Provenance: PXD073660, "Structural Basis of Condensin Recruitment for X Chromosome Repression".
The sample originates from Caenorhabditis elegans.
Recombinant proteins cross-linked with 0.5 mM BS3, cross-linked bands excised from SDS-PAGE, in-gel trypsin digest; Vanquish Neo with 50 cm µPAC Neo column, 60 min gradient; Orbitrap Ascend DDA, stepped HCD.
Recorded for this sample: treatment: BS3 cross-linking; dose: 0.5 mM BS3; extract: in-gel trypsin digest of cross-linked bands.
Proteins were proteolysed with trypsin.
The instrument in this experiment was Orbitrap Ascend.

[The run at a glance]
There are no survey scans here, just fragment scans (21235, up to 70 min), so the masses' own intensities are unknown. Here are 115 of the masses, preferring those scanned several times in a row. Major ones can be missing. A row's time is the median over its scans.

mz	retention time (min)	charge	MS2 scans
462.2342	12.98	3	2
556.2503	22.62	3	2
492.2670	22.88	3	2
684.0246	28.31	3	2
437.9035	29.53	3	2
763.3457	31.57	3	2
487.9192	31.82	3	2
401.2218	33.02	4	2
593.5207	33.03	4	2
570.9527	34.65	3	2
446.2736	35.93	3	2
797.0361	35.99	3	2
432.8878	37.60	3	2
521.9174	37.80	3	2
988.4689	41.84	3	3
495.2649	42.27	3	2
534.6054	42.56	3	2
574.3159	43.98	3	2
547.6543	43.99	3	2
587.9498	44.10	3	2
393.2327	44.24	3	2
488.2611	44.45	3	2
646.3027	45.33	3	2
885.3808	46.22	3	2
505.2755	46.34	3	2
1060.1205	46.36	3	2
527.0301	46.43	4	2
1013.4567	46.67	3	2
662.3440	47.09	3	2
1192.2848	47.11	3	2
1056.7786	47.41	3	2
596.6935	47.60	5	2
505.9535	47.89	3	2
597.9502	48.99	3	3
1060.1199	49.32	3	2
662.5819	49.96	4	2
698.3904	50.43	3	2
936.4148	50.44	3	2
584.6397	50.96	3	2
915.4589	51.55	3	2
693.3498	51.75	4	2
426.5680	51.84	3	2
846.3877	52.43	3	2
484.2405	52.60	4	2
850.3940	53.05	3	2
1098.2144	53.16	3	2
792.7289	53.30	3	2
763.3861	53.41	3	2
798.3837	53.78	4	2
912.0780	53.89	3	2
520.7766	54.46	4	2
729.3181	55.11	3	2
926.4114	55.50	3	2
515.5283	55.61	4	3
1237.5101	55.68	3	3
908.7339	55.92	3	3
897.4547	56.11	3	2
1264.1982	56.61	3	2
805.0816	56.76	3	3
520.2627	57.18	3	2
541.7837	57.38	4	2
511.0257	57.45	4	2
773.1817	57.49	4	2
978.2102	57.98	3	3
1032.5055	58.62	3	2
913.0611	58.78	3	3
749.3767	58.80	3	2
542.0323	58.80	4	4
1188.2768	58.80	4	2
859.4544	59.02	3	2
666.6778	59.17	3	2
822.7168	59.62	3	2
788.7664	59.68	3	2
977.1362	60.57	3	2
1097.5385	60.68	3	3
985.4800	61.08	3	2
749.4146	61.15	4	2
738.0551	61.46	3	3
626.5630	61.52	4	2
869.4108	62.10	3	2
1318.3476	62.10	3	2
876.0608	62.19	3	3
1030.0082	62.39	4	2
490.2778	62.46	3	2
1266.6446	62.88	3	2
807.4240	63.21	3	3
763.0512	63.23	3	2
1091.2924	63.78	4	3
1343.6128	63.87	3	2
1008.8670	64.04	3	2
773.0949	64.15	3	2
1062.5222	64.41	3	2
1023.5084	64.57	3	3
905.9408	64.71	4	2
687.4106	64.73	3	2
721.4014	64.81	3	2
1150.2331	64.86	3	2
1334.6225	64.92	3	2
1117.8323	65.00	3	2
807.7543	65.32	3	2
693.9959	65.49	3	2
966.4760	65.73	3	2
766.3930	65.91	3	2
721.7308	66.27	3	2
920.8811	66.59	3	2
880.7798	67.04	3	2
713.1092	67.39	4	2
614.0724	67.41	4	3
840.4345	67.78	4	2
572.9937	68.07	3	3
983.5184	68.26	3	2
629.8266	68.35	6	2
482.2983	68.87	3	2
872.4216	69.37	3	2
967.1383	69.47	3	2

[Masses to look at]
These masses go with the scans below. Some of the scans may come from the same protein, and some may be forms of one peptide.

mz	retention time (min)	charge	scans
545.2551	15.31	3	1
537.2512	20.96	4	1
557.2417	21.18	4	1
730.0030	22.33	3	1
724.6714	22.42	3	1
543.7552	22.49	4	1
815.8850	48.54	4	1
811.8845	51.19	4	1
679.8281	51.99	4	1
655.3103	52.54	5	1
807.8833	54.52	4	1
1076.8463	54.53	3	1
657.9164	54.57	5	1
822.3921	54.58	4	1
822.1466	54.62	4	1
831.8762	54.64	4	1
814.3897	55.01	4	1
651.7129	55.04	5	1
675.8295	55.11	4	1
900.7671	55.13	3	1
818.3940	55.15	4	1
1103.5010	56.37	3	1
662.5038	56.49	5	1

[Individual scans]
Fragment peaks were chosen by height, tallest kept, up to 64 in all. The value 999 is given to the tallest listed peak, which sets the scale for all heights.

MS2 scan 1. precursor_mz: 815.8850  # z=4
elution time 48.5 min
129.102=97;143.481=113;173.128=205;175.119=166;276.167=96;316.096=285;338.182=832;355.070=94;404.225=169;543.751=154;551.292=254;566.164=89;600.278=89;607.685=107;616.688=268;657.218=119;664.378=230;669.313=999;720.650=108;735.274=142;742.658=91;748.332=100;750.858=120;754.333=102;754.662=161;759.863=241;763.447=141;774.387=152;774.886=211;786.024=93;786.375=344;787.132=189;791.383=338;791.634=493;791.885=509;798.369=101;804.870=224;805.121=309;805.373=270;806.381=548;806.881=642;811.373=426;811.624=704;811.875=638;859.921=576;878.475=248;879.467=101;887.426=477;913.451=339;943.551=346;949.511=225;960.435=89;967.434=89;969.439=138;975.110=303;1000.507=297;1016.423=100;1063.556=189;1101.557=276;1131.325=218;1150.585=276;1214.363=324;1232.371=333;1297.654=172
Peptide: AADDRNETGRP(ox)ATPTM(ox)EADKTLTSVFDYR 0.20; AADDRNETGRPATP(ox)TM(ox)EADKTLTSVFDYR 0.20
Source protein: Condensin complex subunit dpy-26 (dpy-26, G5EGE9), if the peptide is right
Assigned peaks, taking the likeliest candidate:
338.182 y2
811.624 prec-NH3^4
811.875 prec-NH3^4 13C
887.426 y7
811.373 prec-H2O^4
786.375 y6
975.110 b27^3
1000.507 y8
1101.557 y9
551.292 y9^2
175.119 y1
754.662 b21^3 13C
543.751 b10^2
720.650 b20^3
754.333 b21^3
1016.423 b19^2
600.278 y4

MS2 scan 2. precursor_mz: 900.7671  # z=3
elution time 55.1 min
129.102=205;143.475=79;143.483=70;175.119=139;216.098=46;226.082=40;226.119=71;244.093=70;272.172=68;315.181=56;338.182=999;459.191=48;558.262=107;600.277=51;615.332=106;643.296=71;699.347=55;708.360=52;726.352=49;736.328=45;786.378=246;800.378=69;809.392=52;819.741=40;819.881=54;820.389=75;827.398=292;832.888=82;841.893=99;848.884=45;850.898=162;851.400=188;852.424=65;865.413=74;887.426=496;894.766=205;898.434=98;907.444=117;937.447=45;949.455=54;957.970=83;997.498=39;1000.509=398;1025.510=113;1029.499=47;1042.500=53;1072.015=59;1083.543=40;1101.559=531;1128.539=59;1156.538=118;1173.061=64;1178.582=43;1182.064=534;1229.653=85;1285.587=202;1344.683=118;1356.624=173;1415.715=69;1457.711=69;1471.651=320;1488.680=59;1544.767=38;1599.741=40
Peptide: NETGRPATPTMEADKTLTSVFDYR 0.99
Source protein: Condensin complex subunit dpy-26 (dpy-26, G5EGE9)
Assigned peaks:
338.182 y2
1182.064 b22^2
1101.559 y9
887.426 y7
1000.509 y8
1471.651 b14
827.398 b8
786.378 y6
894.766 prec-H2O^3
1285.587 b12
851.400 b16^2 13C
1356.624 b13
850.898 b16^2
175.119 y1
1344.683 y11
1156.538 b11
907.444 b17^2
1025.510 b10
558.262 b5
615.332 y10^2
841.893 b16-H2O^2
898.434 b17-H2O^2
1229.653 y10
957.970 b18^2
643.296 b12^2
244.093 b2
1415.715 y12
800.378 b15^2
1173.061 b22-H2O^2
1072.015 y19^2
1128.539 a11
699.347 y5
949.455 b18-NH3^2
1042.500 b20-NH3^2
708.360 y12^2
809.392 b8-H2O
600.277 y4
726.352 b7
459.191 PTME internal
216.098 a2
736.328 b14^2
937.447 y16^2
1178.582 y21^2
1599.741 b15
1083.543 y9-H2O
226.082 b2-H2O
819.741 y22^3
1544.767 y13

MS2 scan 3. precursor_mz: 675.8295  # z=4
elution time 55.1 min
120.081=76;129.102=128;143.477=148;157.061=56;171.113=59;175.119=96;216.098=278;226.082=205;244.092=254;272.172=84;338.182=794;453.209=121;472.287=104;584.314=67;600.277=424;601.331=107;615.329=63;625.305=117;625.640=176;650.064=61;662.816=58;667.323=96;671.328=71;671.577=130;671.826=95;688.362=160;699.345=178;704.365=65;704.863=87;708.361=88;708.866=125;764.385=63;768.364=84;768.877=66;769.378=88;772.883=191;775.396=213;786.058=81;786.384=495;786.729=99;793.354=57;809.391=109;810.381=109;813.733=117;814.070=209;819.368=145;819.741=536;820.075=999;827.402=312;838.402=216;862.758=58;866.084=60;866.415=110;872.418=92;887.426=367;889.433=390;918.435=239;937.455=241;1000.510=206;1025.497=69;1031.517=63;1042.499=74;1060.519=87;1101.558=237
Same neutral mass as scan 2, in a different charge state and at about the same time. Recurring here: scan 2's y6, y7, y8, y9, y10^2, y12^2, y16^2 and y22^3.
Peptide: NETGRPATPTMEADKTLTSVFDYR 0.99
Source protein: Condensin complex subunit dpy-26 (dpy-26, G5EGE9)
Assigned peaks:
820.075 y22^3 13C
338.182 y2
819.741 y22^3
786.384 y6
600.277 y4
887.426 y7
827.402 b8
216.098 a2
244.092 b2
937.455 y16^2
1101.558 y9
838.402 y14^2
1000.510 y8
226.082 b2-H2O
772.883 y13^2
699.345 y5
625.640 y16^3 13C
671.577 prec-NH3^4
708.866 y12^2 13C
453.209 y3
625.305 y16^3
810.381 b8-NH3
809.391 b8-H2O
175.119 y1
671.826 prec-NH3^4 13C
708.361 y12^2
768.364 y6-H2O
786.058 y21^3
120.081 imm(F)
1042.499 b20-NH3^2
671.328 prec-H2O^4
1025.497 b10
615.329 y10^2
862.758 y23^3

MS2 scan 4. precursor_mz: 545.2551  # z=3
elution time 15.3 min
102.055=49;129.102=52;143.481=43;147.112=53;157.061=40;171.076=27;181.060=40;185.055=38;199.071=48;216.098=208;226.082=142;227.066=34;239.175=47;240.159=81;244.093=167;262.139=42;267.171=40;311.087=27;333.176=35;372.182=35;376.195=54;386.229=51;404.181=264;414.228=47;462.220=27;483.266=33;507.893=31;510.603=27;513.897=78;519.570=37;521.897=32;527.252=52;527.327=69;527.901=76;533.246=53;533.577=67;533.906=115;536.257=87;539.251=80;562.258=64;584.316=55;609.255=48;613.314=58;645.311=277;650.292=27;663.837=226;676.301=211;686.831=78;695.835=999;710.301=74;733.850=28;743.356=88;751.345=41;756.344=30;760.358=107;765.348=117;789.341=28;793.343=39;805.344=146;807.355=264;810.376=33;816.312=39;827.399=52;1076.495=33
Compared with scan 2, this peptide measures about 1066.54 Da lighter. Recurring here: scan 2's b2 and b8. Shifted by that mass, divided by the ion's charge: scan 2's y16^2 to 404.181 (y7^2 here), y21^2 to 645.311 (y12^2 here).
Peptide: NETGRPATPTM(ox)EADK 0.99
Source protein: Condensin complex subunit dpy-26 (dpy-26, G5EGE9)
Assigned peaks:
695.835 y13^2
645.311 y12^2
404.181 y7^2
807.355 y7
663.837 y13-CH4SO^2
216.098 a2
244.093 b2
226.082 b2-H2O
760.358 y14^2
743.356 y7-CH4SO
539.251 prec-H2O^3
686.831 y13-H2O^2
710.301 y6
613.314 y12-CH4SO^2
147.112 y1
129.102 y1-H2O
827.399 b8
102.055 imm(E)
609.255 y5
262.139 y2
751.345 y14-H2O^2
333.176 y3
372.182 y7-CH4SO^2
227.066 b2-NH3
1076.495 y10
810.376 b8-NH3
789.341 y7-H2O
462.220 y4

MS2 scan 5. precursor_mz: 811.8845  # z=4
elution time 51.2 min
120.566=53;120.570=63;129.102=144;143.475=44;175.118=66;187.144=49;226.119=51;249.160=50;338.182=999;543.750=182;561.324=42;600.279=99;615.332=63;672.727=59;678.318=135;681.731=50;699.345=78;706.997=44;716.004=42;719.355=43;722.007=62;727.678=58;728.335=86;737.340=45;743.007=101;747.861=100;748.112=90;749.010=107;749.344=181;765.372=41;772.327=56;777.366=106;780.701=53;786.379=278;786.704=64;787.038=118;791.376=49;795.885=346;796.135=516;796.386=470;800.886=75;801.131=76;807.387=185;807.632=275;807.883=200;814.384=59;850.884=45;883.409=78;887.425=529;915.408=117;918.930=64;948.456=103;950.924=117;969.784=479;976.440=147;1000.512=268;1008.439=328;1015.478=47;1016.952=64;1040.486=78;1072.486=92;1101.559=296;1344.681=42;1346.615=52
Compared with scan 3, the neutral mass is about 544.22 Da heavier. Recurring here: scan 3's y2, y4, y5, y6, y7, y8, y9 and y10^2.
Peptide: AADDRNETGRPATPTM(ox)EADKTLTSVFDYR 0.99
Source protein: Condensin complex subunit dpy-26 (dpy-26, G5EGE9)
Assigned peaks:
338.182 y2
887.425 y7
796.135 prec-CH4SO^4 13C
969.784 b27^3
796.386 prec-CH4SO^4 13C2
795.885 prec-CH4SO^4
1008.439 b19^2
1101.559 y9
786.379 y6
807.632 prec-NH3^4
1000.512 y8
807.883 prec-NH3^4 13C
807.387 prec-H2O^4
543.750 b10^2
749.344 b21^3 13C
678.318 b13^2
787.038 b22^3 13C
950.924 b18^2
915.408 b17^2
749.010 b21^3
777.366 b15^2
600.279 y4
1072.486 b20^2
699.345 y5
175.118 y1
786.704 b22^3
615.332 y10^2
772.327 b7
850.884 b16^2
1344.681 y11

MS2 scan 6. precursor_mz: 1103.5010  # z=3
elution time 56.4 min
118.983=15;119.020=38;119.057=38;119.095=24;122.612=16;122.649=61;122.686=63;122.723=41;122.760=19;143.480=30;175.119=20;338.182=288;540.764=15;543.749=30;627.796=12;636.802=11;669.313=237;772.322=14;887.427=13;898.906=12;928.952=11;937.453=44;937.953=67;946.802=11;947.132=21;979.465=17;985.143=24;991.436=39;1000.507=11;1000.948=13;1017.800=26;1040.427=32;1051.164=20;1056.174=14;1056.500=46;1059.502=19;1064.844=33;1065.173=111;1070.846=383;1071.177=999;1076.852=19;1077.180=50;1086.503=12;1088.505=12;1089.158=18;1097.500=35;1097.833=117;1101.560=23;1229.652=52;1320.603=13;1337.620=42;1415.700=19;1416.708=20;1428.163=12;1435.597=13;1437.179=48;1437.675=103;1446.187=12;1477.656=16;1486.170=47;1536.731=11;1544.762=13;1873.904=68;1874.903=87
Against scan 5, the neutral mass is about 63.97 Da heavier. Recurring here: that scan's b7, b10^2, y1, y2, y7, y8 and y9. Moved by the same mass, divided by the ion's charge: scan 5's b19^2 to 1040.427.
Peptide: AADDRNETGRPAT(ph)PTMEADKTLTSVFDYR 0.90
Source protein: Condensin complex subunit dpy-26 (dpy-26, G5EGE9)
Assigned peaks:
1071.177 prec-H3PO4^3 13C
1070.846 prec-H3PO4^3
338.182 y2
669.313 b13-H3PO4^2
1097.833 prec-NH3^3
1437.675 b27-H3PO4^2 13C
1874.903 y16 13C
1873.904 y16
937.953 y16^2 13C
1229.652 y10
1437.179 b27-H3PO4^2
1486.170 b27^2
937.453 y16^2
1337.620 b13-H3PO4
991.436 b19-H3PO4^2
1097.500 prec-H2O^3
1040.427 b19^2
543.749 b10^2
1017.800 y26^3
1101.560 y9
175.119 y1
1477.656 b27-NH3^2
772.322 b7
1435.597 b13
887.427 y7
1544.762 y13
627.796 b12^2
1086.503 b10
1000.507 y8

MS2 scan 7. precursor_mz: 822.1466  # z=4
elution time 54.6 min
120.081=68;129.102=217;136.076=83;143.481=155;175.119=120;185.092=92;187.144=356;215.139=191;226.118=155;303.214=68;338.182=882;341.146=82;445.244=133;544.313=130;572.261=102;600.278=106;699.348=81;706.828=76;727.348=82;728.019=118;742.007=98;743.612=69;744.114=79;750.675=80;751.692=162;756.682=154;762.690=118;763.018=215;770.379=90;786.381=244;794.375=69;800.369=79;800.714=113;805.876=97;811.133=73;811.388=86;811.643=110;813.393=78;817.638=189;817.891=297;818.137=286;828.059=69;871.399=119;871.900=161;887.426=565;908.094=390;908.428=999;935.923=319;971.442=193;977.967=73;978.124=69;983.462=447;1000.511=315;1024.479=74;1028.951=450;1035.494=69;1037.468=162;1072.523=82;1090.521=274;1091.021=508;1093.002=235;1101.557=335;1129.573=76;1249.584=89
Peptide: AAD(cam)DRNETGRPATPTMEADKTLTSVFDYR 0.10; AADD(cam)RNETGRPATPTMEADKTLTSVFDYR 0.10; AADDRNE(cam)TGRPATPTMEADKTLTSVFDYR 0.10
Source protein: Condensin complex subunit dpy-26 (dpy-26, G5EGE9), if the peptide is right
Assigned peaks, taking the likeliest candidate:
338.182 y2
887.426 y7
1028.951 b19^2
983.462 b27^3
187.144 TL-CO internal
1101.557 y9
935.923 b17^2
1000.511 y8
817.891 prec-NH3^4
818.137 prec-NH3^4 13C
786.381 y6
1093.002 b20^2
763.018 b21^3 13C
971.442 b18^2
215.139 TL internal
817.638 prec-H2O^4
871.900 b16^2 13C
175.119 y1
871.399 b16^2
762.690 b21^3
600.278 y4
572.261 b10^2
805.876 b15^2
136.076 imm(Y)
699.348 y5
706.828 b13^2
743.612 y26^4
120.081 imm(F)

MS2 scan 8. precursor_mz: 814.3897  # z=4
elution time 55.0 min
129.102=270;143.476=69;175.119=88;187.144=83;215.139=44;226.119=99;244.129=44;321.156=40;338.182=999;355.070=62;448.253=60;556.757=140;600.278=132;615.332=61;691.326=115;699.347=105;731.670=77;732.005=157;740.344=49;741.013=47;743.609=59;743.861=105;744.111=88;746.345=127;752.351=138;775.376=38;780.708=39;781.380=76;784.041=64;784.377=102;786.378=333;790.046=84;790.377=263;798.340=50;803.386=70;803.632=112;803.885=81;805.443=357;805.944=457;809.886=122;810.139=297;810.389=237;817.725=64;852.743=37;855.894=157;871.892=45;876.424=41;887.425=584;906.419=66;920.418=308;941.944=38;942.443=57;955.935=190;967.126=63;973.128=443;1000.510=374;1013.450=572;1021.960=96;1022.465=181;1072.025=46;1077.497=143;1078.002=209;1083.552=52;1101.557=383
Peptide: (+26)-AADDRNETGRPATPTMEADKTLTSVFDYR 0.30
Source protein: Condensin complex subunit dpy-26 (dpy-26, G5EGE9), if the peptide is right
Assigned peaks:
338.182 y2
887.425 y7
1013.450 b19^2
973.128 b27^3
1101.557 y9
1000.510 y8
786.378 y6
920.418 b17^2
810.139 prec-NH3^4
790.377 b15^2
810.389 prec-NH3^4 13C
1078.002 b20^2 13C
955.935 b18^2
855.894 b16^2
1077.497 b20^2
556.757 b10^2
752.351 b21^3
600.278 y4
809.886 prec-H2O^4
691.326 b13^2
743.861 y26^4 13C
699.347 y5
175.119 y1
744.111 y26^4 13C2
790.046 b22^3
187.144 TL-CO internal
615.332 y10^2
743.609 y26^4
1083.552 y9-H2O
798.340 b7
1072.025 y19^2
244.129 DK internal
215.139 TL internal
321.156 y2-NH3
852.743 b24^3

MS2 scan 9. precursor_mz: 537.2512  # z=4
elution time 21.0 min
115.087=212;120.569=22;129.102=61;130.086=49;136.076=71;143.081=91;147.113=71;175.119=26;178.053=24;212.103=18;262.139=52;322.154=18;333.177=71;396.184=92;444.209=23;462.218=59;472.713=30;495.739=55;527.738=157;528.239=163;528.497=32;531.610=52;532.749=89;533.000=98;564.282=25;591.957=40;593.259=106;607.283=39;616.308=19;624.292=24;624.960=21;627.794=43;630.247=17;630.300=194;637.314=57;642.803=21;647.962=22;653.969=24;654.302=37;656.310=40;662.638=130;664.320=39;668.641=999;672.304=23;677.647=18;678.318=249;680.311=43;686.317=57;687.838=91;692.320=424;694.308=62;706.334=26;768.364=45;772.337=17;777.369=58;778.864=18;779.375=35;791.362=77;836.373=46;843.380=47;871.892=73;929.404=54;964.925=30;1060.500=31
Relative to scan 4, the neutral mass is about 512.23 Da heavier. The peaks in common include scan 4's y1, y2, y3 and y4.
Peptide: AADDRNETGRPATPTMEADK 0.99
Source protein: Condensin complex subunit dpy-26 (dpy-26, G5EGE9)
Assigned peaks:
668.641 y18^3
692.320 y19^3
678.318 b13^2
115.087 a2
630.300 y17^3
593.259 y5
533.000 prec-NH3^4
396.184 y7^2
687.838 y13^2
143.081 b2
532.749 prec-H2O^4
791.362 y7
147.113 y1
333.177 y3
694.308 y6
129.102 y1-H2O
462.218 y4
777.369 b15^2
637.314 y12^2
262.139 y2
130.086 y1-NH3
768.364 b15-H2O^2
627.794 b12^2
591.957 y16^3
1060.500 y10
444.209 y4-H2O

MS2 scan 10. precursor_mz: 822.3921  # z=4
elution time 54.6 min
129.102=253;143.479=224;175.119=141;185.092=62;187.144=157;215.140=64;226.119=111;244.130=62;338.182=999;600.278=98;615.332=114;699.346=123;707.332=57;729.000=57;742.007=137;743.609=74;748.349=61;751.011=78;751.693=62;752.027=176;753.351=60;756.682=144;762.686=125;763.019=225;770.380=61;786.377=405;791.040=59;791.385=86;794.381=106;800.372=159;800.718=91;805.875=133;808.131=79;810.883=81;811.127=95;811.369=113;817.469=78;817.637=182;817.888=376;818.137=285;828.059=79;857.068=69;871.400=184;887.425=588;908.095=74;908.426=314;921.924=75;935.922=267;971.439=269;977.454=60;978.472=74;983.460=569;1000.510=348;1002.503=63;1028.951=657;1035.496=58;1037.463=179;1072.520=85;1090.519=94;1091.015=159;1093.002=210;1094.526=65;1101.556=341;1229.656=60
Peptide: (ac)-AADDRNETGRPATPTM(ox)EADKTLTSVFDYR 0.35
Source protein: Condensin complex subunit dpy-26 (dpy-26, G5EGE9), if the peptide is right
Assigned peaks:
338.182 y2
887.425 y7
786.377 y6
817.888 prec-H2O^4
1000.510 y8
1101.556 y9
818.137 prec-NH3^4
763.019 b21^3
175.119 y1
699.346 y5
615.332 y10^2
600.278 y4
791.385 y21^3
185.092 b2
1229.656 y10

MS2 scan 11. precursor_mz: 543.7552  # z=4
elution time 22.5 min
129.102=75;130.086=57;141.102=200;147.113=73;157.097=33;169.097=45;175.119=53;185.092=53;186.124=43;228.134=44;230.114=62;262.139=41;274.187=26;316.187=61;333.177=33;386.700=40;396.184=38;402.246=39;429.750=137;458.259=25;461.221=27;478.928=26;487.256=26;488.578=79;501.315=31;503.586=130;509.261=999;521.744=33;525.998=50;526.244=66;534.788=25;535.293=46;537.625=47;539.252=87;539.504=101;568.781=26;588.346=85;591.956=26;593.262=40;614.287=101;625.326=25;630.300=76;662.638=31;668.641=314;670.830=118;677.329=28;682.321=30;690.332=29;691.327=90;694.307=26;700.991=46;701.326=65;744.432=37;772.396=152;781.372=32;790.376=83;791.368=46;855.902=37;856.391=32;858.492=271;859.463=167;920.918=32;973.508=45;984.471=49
Against scan 9, the neutral mass is about 26.02 Da heavier. The peaks in common include that scan's y3, y5, y6, y7, y7^2, y16^3, y17^3 and y18^3. Shifted by that mass, divided by the ion's charge: scan 9's b2 to 169.097, b13^2 to 691.327, b15^2 to 790.376.
Peptide: (+26)-AADDRNETGRPATPTMEADK 0.85
Source protein: Condensin complex subunit dpy-26 (dpy-26, G5EGE9)
Assigned peaks:
668.641 y18^3
141.102 a2
539.504 prec-NH3^4
691.327 b13^2
539.252 prec-H2O^4
790.376 b15^2
630.300 y17^3
129.102 y1-H2O
147.113 y1
130.086 y1-NH3
791.368 y7
169.097 b2
262.139 y2
593.262 y5
396.184 y7^2
855.902 b16^2
333.177 y3
521.744 y10-H2O^2
781.372 b15-H2O^2
682.321 b13-H2O^2
461.221 b13^3
591.956 y16^3
694.307 y6

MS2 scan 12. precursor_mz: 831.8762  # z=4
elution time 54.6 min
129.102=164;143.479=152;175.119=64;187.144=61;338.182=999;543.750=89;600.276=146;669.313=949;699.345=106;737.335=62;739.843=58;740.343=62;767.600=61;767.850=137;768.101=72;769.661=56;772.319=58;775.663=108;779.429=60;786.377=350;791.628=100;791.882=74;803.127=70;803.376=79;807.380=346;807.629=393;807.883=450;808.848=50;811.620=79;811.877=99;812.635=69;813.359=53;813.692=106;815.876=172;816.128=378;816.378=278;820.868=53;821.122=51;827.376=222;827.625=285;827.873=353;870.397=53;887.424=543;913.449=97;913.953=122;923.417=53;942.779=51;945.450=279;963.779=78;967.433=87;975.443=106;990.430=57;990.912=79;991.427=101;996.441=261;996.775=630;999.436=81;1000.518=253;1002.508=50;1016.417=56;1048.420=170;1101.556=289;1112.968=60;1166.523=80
Relative to scan 6, this peptide measures about 15.99 Da heavier. The peaks in common include that scan's b7, b10^2, y1, y2, y7, y8 and y9. Moved by the same mass, divided by the ion's charge: scan 6's b19^2 to 1048.420, y16^2 to 945.450.
Peptide: AADDRNETGRPAT(ph)PTM(ox)EADKTLTSVFDYR 0.80
Source protein: Condensin complex subunit dpy-26 (dpy-26, G5EGE9), if the peptide is right
Assigned peaks:
338.182 y2
669.313 b13-H3PO4^2
996.775 b27^3 13C
887.424 y7
807.883 prec-H3PO4^4 13C2
807.629 prec-H3PO4^4 13C
816.128 prec-CH4SO^4 13C
827.873 prec-NH3^4 13C
786.377 y6
807.380 prec-H3PO4^4
1101.556 y9
827.625 prec-NH3^4
945.450 y16^2
816.378 prec-CH4SO^4 13C2
996.441 b27^3
1000.518 y8
827.376 prec-H2O^4
815.876 prec-CH4SO^4
1048.420 b19^2
600.276 y4
767.850 y26^4 13C
913.953 y16-CH4SO^2 13C
775.663 b21^3
699.345 y5
813.692 b22^3 13C
913.449 y16-CH4SO^2
543.750 b10^2
999.436 b19-H3PO4^2
1166.523 b11-NH3
990.912 b18^2
768.101 y26^4 13C2
175.119 y1
767.600 y26^4
772.319 b7
813.359 b22^3
870.397 y7-NH3

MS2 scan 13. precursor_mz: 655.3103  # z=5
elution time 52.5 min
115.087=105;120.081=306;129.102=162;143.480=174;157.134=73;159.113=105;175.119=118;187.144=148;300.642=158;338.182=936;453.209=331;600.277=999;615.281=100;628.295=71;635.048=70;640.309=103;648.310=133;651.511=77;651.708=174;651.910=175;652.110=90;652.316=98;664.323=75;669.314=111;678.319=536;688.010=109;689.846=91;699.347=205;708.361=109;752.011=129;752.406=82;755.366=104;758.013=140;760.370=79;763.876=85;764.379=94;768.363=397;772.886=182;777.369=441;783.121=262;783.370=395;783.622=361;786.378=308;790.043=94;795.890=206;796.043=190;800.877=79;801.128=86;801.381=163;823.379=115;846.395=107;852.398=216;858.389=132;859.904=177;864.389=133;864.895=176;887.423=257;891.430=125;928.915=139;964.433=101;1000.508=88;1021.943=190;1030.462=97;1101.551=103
Peptide: AADDRNETGRPATPT(fo)M(ox)EADKTLTSVFDYR 0.30
Source protein: Condensin complex subunit dpy-26 (dpy-26, G5EGE9), if the peptide is right
Assigned peaks:
600.277 y4
338.182 y2
678.319 b13^2
768.363 y6-H2O
453.209 y3
786.378 y6
120.081 imm(F)
887.423 y7
699.347 y5
796.043 b22^3
772.886 y13^2
651.910 prec-H2O^5 13C
651.708 prec-H2O^5
300.642 y4^2
175.119 y1
669.314 b13-H2O^2
708.361 y12^2
846.395 y14^2
115.087 a2
1101.551 y9
652.316 prec-H2O^5 13C3
764.379 y13-H2O^2 13C
652.110 prec-H2O^5 13C2
1000.508 y8
763.876 y13-H2O^2
664.323 y11-NH3^2

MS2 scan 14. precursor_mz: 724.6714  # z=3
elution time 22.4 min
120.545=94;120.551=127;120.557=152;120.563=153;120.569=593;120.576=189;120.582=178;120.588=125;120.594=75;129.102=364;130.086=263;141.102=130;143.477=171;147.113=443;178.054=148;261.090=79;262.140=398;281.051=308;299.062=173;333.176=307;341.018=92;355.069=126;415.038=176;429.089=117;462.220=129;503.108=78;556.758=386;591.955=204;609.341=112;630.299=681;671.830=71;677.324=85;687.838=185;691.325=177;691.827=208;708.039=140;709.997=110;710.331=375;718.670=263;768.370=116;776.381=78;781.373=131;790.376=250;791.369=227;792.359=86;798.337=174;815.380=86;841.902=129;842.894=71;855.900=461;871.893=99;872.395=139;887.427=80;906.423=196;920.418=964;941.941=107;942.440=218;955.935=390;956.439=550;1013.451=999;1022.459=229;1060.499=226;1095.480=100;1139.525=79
The same neutral mass and time as scan 11, whose b13^2, b15^2, b16^2, y2, y3, y7, y16^3 and y17^3 are here too. So it is probably the same peptide, though this scan can't settle it alone.
Peptide: not identified

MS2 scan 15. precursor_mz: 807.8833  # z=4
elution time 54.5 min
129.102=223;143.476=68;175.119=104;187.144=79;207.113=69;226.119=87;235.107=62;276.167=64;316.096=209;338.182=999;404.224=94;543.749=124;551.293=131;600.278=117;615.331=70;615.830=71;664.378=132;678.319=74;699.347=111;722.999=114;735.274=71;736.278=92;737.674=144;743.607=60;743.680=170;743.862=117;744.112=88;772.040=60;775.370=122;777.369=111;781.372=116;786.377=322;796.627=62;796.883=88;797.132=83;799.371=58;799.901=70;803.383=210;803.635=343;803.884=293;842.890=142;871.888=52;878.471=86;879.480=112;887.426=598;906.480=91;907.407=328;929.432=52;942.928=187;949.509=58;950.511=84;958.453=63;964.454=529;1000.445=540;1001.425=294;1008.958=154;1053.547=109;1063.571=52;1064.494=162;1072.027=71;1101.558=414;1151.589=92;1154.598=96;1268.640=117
Against scan 5, the neutral mass is about 16.00 Da lighter. Recurring here: that scan's y1, y2, y4, y5, y6, y7, y9 and y10^2. Moved by the same mass, divided by the ion's charge: scan 5's b16^2 to 842.890, b17^2 to 907.407, b18^2 to 942.928, b19^2 to 1000.445, b20^2 to 1064.494.
Peptide: AADDRNETGRPATPTMEADKTLTSVFDYR 0.99
Source protein: Condensin complex subunit dpy-26 (dpy-26, G5EGE9)
Assigned peaks:
338.182 y2
887.426 y7
1000.445 b19^2
964.454 b27^3
1101.558 y9
803.635 prec-NH3^4
907.407 b17^2
786.377 y6
803.884 prec-NH3^4 13C
803.383 prec-H2O^4
942.928 b18^2
743.680 b21^3
1064.494 b20^2
842.890 b16^2
543.749 b10^2
743.862 y26^4 13C
600.278 y4
781.372 b22^3
699.347 y5
777.369 b15^2
175.119 y1
744.112 y26^4 13C2
678.319 b13^2
615.830 y10^2 13C
1072.027 y19^2
615.331 y10^2
743.607 y26^4

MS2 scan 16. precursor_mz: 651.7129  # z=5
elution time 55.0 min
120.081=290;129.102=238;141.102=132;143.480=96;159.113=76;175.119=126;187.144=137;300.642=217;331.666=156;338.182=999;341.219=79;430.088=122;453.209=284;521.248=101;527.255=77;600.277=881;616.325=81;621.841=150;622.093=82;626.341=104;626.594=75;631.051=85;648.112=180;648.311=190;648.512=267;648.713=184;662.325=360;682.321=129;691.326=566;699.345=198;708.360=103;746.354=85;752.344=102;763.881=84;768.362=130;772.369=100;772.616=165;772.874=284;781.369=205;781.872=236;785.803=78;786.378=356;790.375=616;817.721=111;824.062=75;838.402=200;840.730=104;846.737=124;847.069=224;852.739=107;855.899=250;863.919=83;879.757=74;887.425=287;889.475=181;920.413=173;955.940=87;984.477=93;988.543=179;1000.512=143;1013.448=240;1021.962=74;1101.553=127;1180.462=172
Relative to scan 15, this peptide measures about 26.02 Da heavier. Shared peaks include that scan's y1, y2, y4, y5, y6, y7 and y9. Shifted by that mass, divided by the ion's charge: that scan's b13^2 to 691.326, b15^2 to 790.375, b16^2 to 855.899, b17^2 to 920.413, b18^2 to 955.940.
Peptide: (+26)-AADDRNETGRPATPTMEADKTLTSVFDYR 0.50
Source protein: Condensin complex subunit dpy-26 (dpy-26, G5EGE9), if the peptide is right
Assigned peaks:
338.182 y2
600.277 y4
790.375 b15^2
691.326 b13^2
786.378 y6
120.081 imm(F)
887.425 y7
453.209 y3
648.512 prec-NH3^5 13C
855.899 b16^2
1013.448 b19^2
781.872 b15-H2O^2 13C
300.642 y4^2
781.369 b15-H2O^2
838.402 y14^2
699.345 y5
648.311 prec-NH3^5
648.713 prec-NH3^5 13C2
648.112 prec-H2O^5
920.413 b17^2
1000.512 y8
141.102 a2
768.362 y6-H2O
682.321 y5-NH3
1101.553 y9
175.119 y1
852.739 b24^3
708.360 y12^2
752.344 b21^3
955.940 b18^2
763.881 y13-H2O^2
527.255 b15^3

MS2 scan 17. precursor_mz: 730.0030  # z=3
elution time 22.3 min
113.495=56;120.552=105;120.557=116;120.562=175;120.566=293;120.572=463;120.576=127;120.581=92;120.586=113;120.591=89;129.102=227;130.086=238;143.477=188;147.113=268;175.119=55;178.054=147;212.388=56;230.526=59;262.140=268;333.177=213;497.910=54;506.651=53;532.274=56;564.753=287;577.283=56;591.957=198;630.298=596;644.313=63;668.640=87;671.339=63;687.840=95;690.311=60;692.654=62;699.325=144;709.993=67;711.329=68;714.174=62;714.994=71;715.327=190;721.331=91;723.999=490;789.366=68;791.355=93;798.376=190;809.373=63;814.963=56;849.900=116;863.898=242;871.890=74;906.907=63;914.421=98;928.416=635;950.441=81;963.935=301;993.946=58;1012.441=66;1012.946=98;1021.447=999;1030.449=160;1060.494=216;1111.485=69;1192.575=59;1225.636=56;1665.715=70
Peptide: no peptide assigned

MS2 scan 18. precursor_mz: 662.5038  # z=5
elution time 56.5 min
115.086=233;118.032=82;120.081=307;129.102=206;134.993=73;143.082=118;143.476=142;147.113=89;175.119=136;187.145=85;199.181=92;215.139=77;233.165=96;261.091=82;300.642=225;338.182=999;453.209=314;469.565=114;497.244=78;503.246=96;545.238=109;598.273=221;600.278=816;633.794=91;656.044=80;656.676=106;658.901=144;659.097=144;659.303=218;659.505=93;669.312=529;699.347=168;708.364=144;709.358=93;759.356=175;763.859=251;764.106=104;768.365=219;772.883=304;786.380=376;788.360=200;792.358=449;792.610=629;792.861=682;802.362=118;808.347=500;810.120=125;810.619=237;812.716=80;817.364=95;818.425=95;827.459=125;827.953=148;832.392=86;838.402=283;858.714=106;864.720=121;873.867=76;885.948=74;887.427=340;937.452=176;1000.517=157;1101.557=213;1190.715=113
Same neutral mass as scan 6, at another charge and at about the same time. Shared peaks include that scan's y1, y2, y7, y8, y9 and y16^2.
Peptide: AADDRNETGRPAT(ph)PTMEADKTLTSVFDYR 0.50; AADDRNET(ph)GRPATPTMEADKTLTSVFDYR 0.20
Source protein: Condensin complex subunit dpy-26 (dpy-26, G5EGE9), if the peptide is right
Assigned peaks, taking the likeliest candidate:
338.182 y2
600.278 y4
669.312 b13-H3PO4^2
808.347 b15-H2O^2
786.380 y6
887.427 y7
453.209 y3
120.081 imm(F)
772.883 y13^2
838.402 y14^2
115.086 a2
300.642 y4^2
768.365 y6-H2O
659.303 prec-NH3^5 13C
1101.557 y9
937.452 y16^2
699.347 y5
1000.517 y8
708.364 y12^2
658.901 prec-H2O^5
659.097 prec-NH3^5
175.119 y1
143.082 b2
545.238 b15^3
659.505 prec-NH3^5 13C2
187.145 TL-CO internal
261.091 ME internal
812.716 y21^3
215.139 TL internal
873.867 b16-H2O^2

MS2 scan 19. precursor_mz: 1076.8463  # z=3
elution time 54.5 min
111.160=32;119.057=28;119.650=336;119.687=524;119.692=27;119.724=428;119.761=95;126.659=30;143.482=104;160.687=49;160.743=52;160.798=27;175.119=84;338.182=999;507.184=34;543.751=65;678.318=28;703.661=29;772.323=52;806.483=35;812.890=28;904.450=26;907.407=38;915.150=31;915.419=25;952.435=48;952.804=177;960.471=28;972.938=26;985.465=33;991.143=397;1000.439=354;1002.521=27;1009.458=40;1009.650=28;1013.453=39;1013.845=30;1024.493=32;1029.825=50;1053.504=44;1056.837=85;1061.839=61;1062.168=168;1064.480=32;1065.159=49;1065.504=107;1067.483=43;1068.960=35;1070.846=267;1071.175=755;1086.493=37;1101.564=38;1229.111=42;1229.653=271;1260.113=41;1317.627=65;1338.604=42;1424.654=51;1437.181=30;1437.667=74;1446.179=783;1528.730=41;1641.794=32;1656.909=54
The same neutral mass as scan 15, in a different charge state and at about the same time. The peaks in common include scan 15's b10^2, b13^2, b17^2, b19^2, y1, y2 and y9.
Peptide: AADDRNETGRPATPTMEADKTLTSVFDYR 0.90
Source protein: Condensin complex subunit dpy-26 (dpy-26, G5EGE9)
Assigned peaks:
338.182 y2
1446.179 b27^2
1071.175 prec-NH3^3
991.143 y26^3
1000.439 b19^2
1229.653 y10
1070.846 prec-H2O^3
175.119 y1
1437.667 b27-NH3^2
543.751 b10^2
772.323 b7
1229.111 y22^2
1338.604 b13-NH3
1101.564 y9
907.407 b17^2
1086.493 b10
1437.181 b27-H2O^2
678.318 b13^2

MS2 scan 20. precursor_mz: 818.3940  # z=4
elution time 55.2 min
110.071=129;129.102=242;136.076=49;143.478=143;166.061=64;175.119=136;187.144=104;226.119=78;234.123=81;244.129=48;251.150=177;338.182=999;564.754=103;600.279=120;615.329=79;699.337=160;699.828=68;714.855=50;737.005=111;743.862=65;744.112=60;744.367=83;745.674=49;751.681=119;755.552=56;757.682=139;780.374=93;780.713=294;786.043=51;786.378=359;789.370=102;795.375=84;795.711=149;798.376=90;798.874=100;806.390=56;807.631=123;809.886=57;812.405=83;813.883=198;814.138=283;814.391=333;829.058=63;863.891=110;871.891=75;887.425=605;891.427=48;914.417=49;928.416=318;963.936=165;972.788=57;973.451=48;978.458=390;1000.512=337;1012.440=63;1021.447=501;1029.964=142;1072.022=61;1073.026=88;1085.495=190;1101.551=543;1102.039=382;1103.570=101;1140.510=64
Peptide: (ac)-AADDRNETGRPATPTMEADKTLTSVFDYR 0.30
Source protein: Condensin complex subunit dpy-26 (dpy-26, G5EGE9), if the peptide is right
Assigned peaks:
338.182 y2
887.425 y7
1101.551 y9
1021.447 b19^2
978.458 b27^3
786.378 y6
1000.512 y8
814.391 prec-NH3^4 13C
928.416 b17^2
814.138 prec-NH3^4
813.883 prec-H2O^4
1085.495 b20^2
963.936 b18^2
795.711 b22^3 13C
757.682 b21^3
175.119 y1
600.279 y4
863.891 b16^2
564.754 b10^2
789.370 b15-H2O^2
798.874 b15^2 13C
798.376 b15^2
795.375 b22^3
615.329 y10^2
829.058 b23^3
1012.440 b19-H2O^2
1072.022 y19^2
136.076 imm(Y)
244.129 DK internal

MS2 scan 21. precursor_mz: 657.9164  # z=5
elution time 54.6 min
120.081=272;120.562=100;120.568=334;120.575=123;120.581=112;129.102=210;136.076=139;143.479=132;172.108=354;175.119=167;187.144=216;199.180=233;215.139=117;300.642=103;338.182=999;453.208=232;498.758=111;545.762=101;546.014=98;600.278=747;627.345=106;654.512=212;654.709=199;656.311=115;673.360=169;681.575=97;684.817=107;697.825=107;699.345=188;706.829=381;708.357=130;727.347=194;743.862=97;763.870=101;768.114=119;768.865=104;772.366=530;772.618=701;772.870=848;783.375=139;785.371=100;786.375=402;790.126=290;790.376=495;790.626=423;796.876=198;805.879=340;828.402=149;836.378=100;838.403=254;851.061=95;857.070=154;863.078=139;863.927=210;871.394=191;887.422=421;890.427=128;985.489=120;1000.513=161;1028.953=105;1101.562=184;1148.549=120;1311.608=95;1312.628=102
Peptide: (cam)-AADDRNETGRPATPTMEADKTLTSVFDYR 0.35; AAD(cam)DRNETGRPATPTMEADKTLTSVFDYR 0.10; AADD(cam)RNETGRPATPTMEADKTLTSVFDYR 0.10; AADDRNE(cam)TGRPATPTMEADKTLTSVFDYR 0.10
Source protein: Condensin complex subunit dpy-26 (dpy-26, G5EGE9), if the peptide is right
Assigned peaks, taking the likeliest candidate:
338.182 y2
772.870 y13^2
600.278 y4
887.422 y7
786.375 y6
706.829 b13^2
172.108 a2
805.879 b15^2
120.081 imm(F)
838.403 y14^2
453.208 y3
187.144 TL-CO internal
654.512 prec-NH3^5
654.709 prec-NH3^5 13C
796.876 b15-H2O^2
871.394 b16^2
699.345 y5
1101.562 y9
175.119 y1
1000.513 y8
863.078 b24^3
136.076 imm(Y)
708.357 y12^2
215.139 TL internal
656.311 b12^2
697.825 b13-H2O^2
1028.953 b19^2
300.642 y4^2
763.870 y13-H2O^2
1311.608 b12

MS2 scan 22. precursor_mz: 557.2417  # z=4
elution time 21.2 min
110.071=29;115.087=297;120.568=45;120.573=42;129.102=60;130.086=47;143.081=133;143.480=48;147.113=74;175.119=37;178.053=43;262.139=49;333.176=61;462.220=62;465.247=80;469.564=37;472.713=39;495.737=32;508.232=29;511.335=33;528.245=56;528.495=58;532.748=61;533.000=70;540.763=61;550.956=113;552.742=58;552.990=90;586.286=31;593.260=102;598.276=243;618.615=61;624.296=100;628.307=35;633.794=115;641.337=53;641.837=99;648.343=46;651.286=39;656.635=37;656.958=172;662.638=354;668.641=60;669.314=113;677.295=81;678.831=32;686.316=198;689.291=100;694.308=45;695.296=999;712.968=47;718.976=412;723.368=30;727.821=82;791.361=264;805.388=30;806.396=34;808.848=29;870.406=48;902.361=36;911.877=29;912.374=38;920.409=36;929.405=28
Compared with scan 9, this peptide measures about 79.96 Da heavier. Shared peaks include that scan's b2, y1, y2, y3, y4, y5, y6 and y7. Shifted by that mass, divided by the ion's charge: scan 9's y12^2 to 677.295, y13^2 to 727.821, y16^3 to 618.615, y17^3 to 656.958, y18^3 to 695.296.
Peptide: AADDRNETGRPAT(ph)PTMEADK 0.85
Source protein: Condensin complex subunit dpy-26 (dpy-26, G5EGE9)
Assigned peaks:
695.296 y18^3
718.976 y19^3
115.087 a2
791.361 y7
656.958 y17^3
143.081 b2
669.314 b13-H3PO4^2
593.260 y5
552.990 prec-NH3^4
727.821 y13^2
677.295 y12^2
147.113 y1
533.000 prec-H3PO4^4 13C
462.220 y4
333.176 y3
532.748 prec-H3PO4^4
618.615 y16^3
129.102 y1-H2O
552.742 prec-H2O^4
262.139 y2
130.086 y1-NH3
694.308 y6
912.374 b9-H2O
628.307 y12-H3PO4^2
678.831 y13-H3PO4^2

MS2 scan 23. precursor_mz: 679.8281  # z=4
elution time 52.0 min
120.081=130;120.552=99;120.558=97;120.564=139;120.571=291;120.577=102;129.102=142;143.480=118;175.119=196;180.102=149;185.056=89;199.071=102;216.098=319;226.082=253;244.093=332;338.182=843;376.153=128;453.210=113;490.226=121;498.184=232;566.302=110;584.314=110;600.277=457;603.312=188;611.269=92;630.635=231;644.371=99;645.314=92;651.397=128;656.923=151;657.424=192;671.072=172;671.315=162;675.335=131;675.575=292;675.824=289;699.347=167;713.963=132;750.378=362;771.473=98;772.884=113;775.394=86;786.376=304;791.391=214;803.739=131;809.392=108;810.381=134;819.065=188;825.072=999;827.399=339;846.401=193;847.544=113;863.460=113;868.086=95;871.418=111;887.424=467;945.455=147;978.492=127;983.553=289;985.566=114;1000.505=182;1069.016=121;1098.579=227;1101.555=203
Compared with scan 3, the neutral mass is about 15.99 Da heavier. Recurring here: scan 3's y3, y4, y5, y6, y7, y8, y9 and y13^2. Moved by the same mass, divided by the ion's charge: that scan's y14^2 to 846.401, y16^2 to 945.455, y16^3 to 630.635, y21^3 to 791.391, y22^3 to 825.072.
Peptide: NETGRPATPTM(ox)EADKTLTSVFDYR 0.99
Source protein: Condensin complex subunit dpy-26 (dpy-26, G5EGE9)
Assigned peaks:
825.072 y22^3
338.182 y2
887.424 y7
600.277 y4
827.399 b8
244.093 b2
216.098 a2
786.376 y6
675.575 prec-NH3^4
675.824 prec-NH3^4 13C
226.082 b2-H2O
630.635 y16^3
791.391 y21^3
1101.555 y9
175.119 y1
846.401 y14^2
1000.505 y8
699.347 y5
945.455 y16^2
810.381 b8-NH3
120.081 imm(F)
453.210 y3
772.884 y13^2
809.392 b8-H2O
868.086 y23^3

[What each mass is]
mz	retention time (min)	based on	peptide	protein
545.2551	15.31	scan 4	NETGRPATPTM(ox)EADK	dpy-26
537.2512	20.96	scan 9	AADDRNETGRPATPTMEADK	dpy-26
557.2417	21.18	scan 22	AADDRNETGRPAT(ph)PTMEADK	dpy-26
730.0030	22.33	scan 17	not assigned	-
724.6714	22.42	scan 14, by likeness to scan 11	(+26)-AADDRNETGRPATPTMEADK	dpy-26
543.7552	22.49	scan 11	(+26)-AADDRNETGRPATPTMEADK	dpy-26
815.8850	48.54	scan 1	AADDRNETGRP(ox)ATPTM(ox)EADKTLTSVFDYR (only a guess)	dpy-26, if the peptide is right
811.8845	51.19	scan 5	AADDRNETGRPATPTM(ox)EADKTLTSVFDYR	dpy-26
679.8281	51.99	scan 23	NETGRPATPTM(ox)EADKTLTSVFDYR	dpy-26
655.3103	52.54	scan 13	AADDRNETGRPATPT(fo)M(ox)EADKTLTSVFDYR (only a guess)	dpy-26, if the peptide is right
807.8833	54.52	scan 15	AADDRNETGRPATPTMEADKTLTSVFDYR	dpy-26
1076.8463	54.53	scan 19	AADDRNETGRPATPTMEADKTLTSVFDYR	dpy-26
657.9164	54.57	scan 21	(cam)-AADDRNETGRPATPTMEADKTLTSVFDYR (only a guess)	dpy-26, if the peptide is right
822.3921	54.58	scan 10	(ac)-AADDRNETGRPATPTM(ox)EADKTLTSVFDYR (only a guess)	dpy-26, if the peptide is right
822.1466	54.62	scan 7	AAD(cam)DRNETGRPATPTMEADKTLTSVFDYR (only a guess)	dpy-26, if the peptide is right
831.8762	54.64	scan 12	AADDRNETGRPAT(ph)PTM(ox)EADKTLTSVFDYR (uncertain)	dpy-26, if the peptide is right
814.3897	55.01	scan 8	(+26)-AADDRNETGRPATPTMEADKTLTSVFDYR (only a guess)	dpy-26, if the peptide is right
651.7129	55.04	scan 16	(+26)-AADDRNETGRPATPTMEADKTLTSVFDYR (uncertain)	dpy-26, if the peptide is right
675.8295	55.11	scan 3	NETGRPATPTMEADKTLTSVFDYR	dpy-26
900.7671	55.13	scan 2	NETGRPATPTMEADKTLTSVFDYR	dpy-26
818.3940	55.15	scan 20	(ac)-AADDRNETGRPATPTMEADKTLTSVFDYR (only a guess)	dpy-26, if the peptide is right
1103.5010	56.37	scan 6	AADDRNETGRPAT(ph)PTMEADKTLTSVFDYR	dpy-26
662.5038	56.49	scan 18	AADDRNETGRPAT(ph)PTMEADKTLTSVFDYR (uncertain)	dpy-26, if the peptide is right

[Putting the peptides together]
- Scans 2, 3, 4, 5, 6, 9, 11, 15, 19, 22 and 23: 4 peptides of Condensin complex subunit dpy-26 (dpy-26, G5EGE9). These scans cover residues 1048-1076 of its 1263 residues. Scans 1, 7, 8, 10, 12, 13, 16, 18, 20 and 21 may belong here too.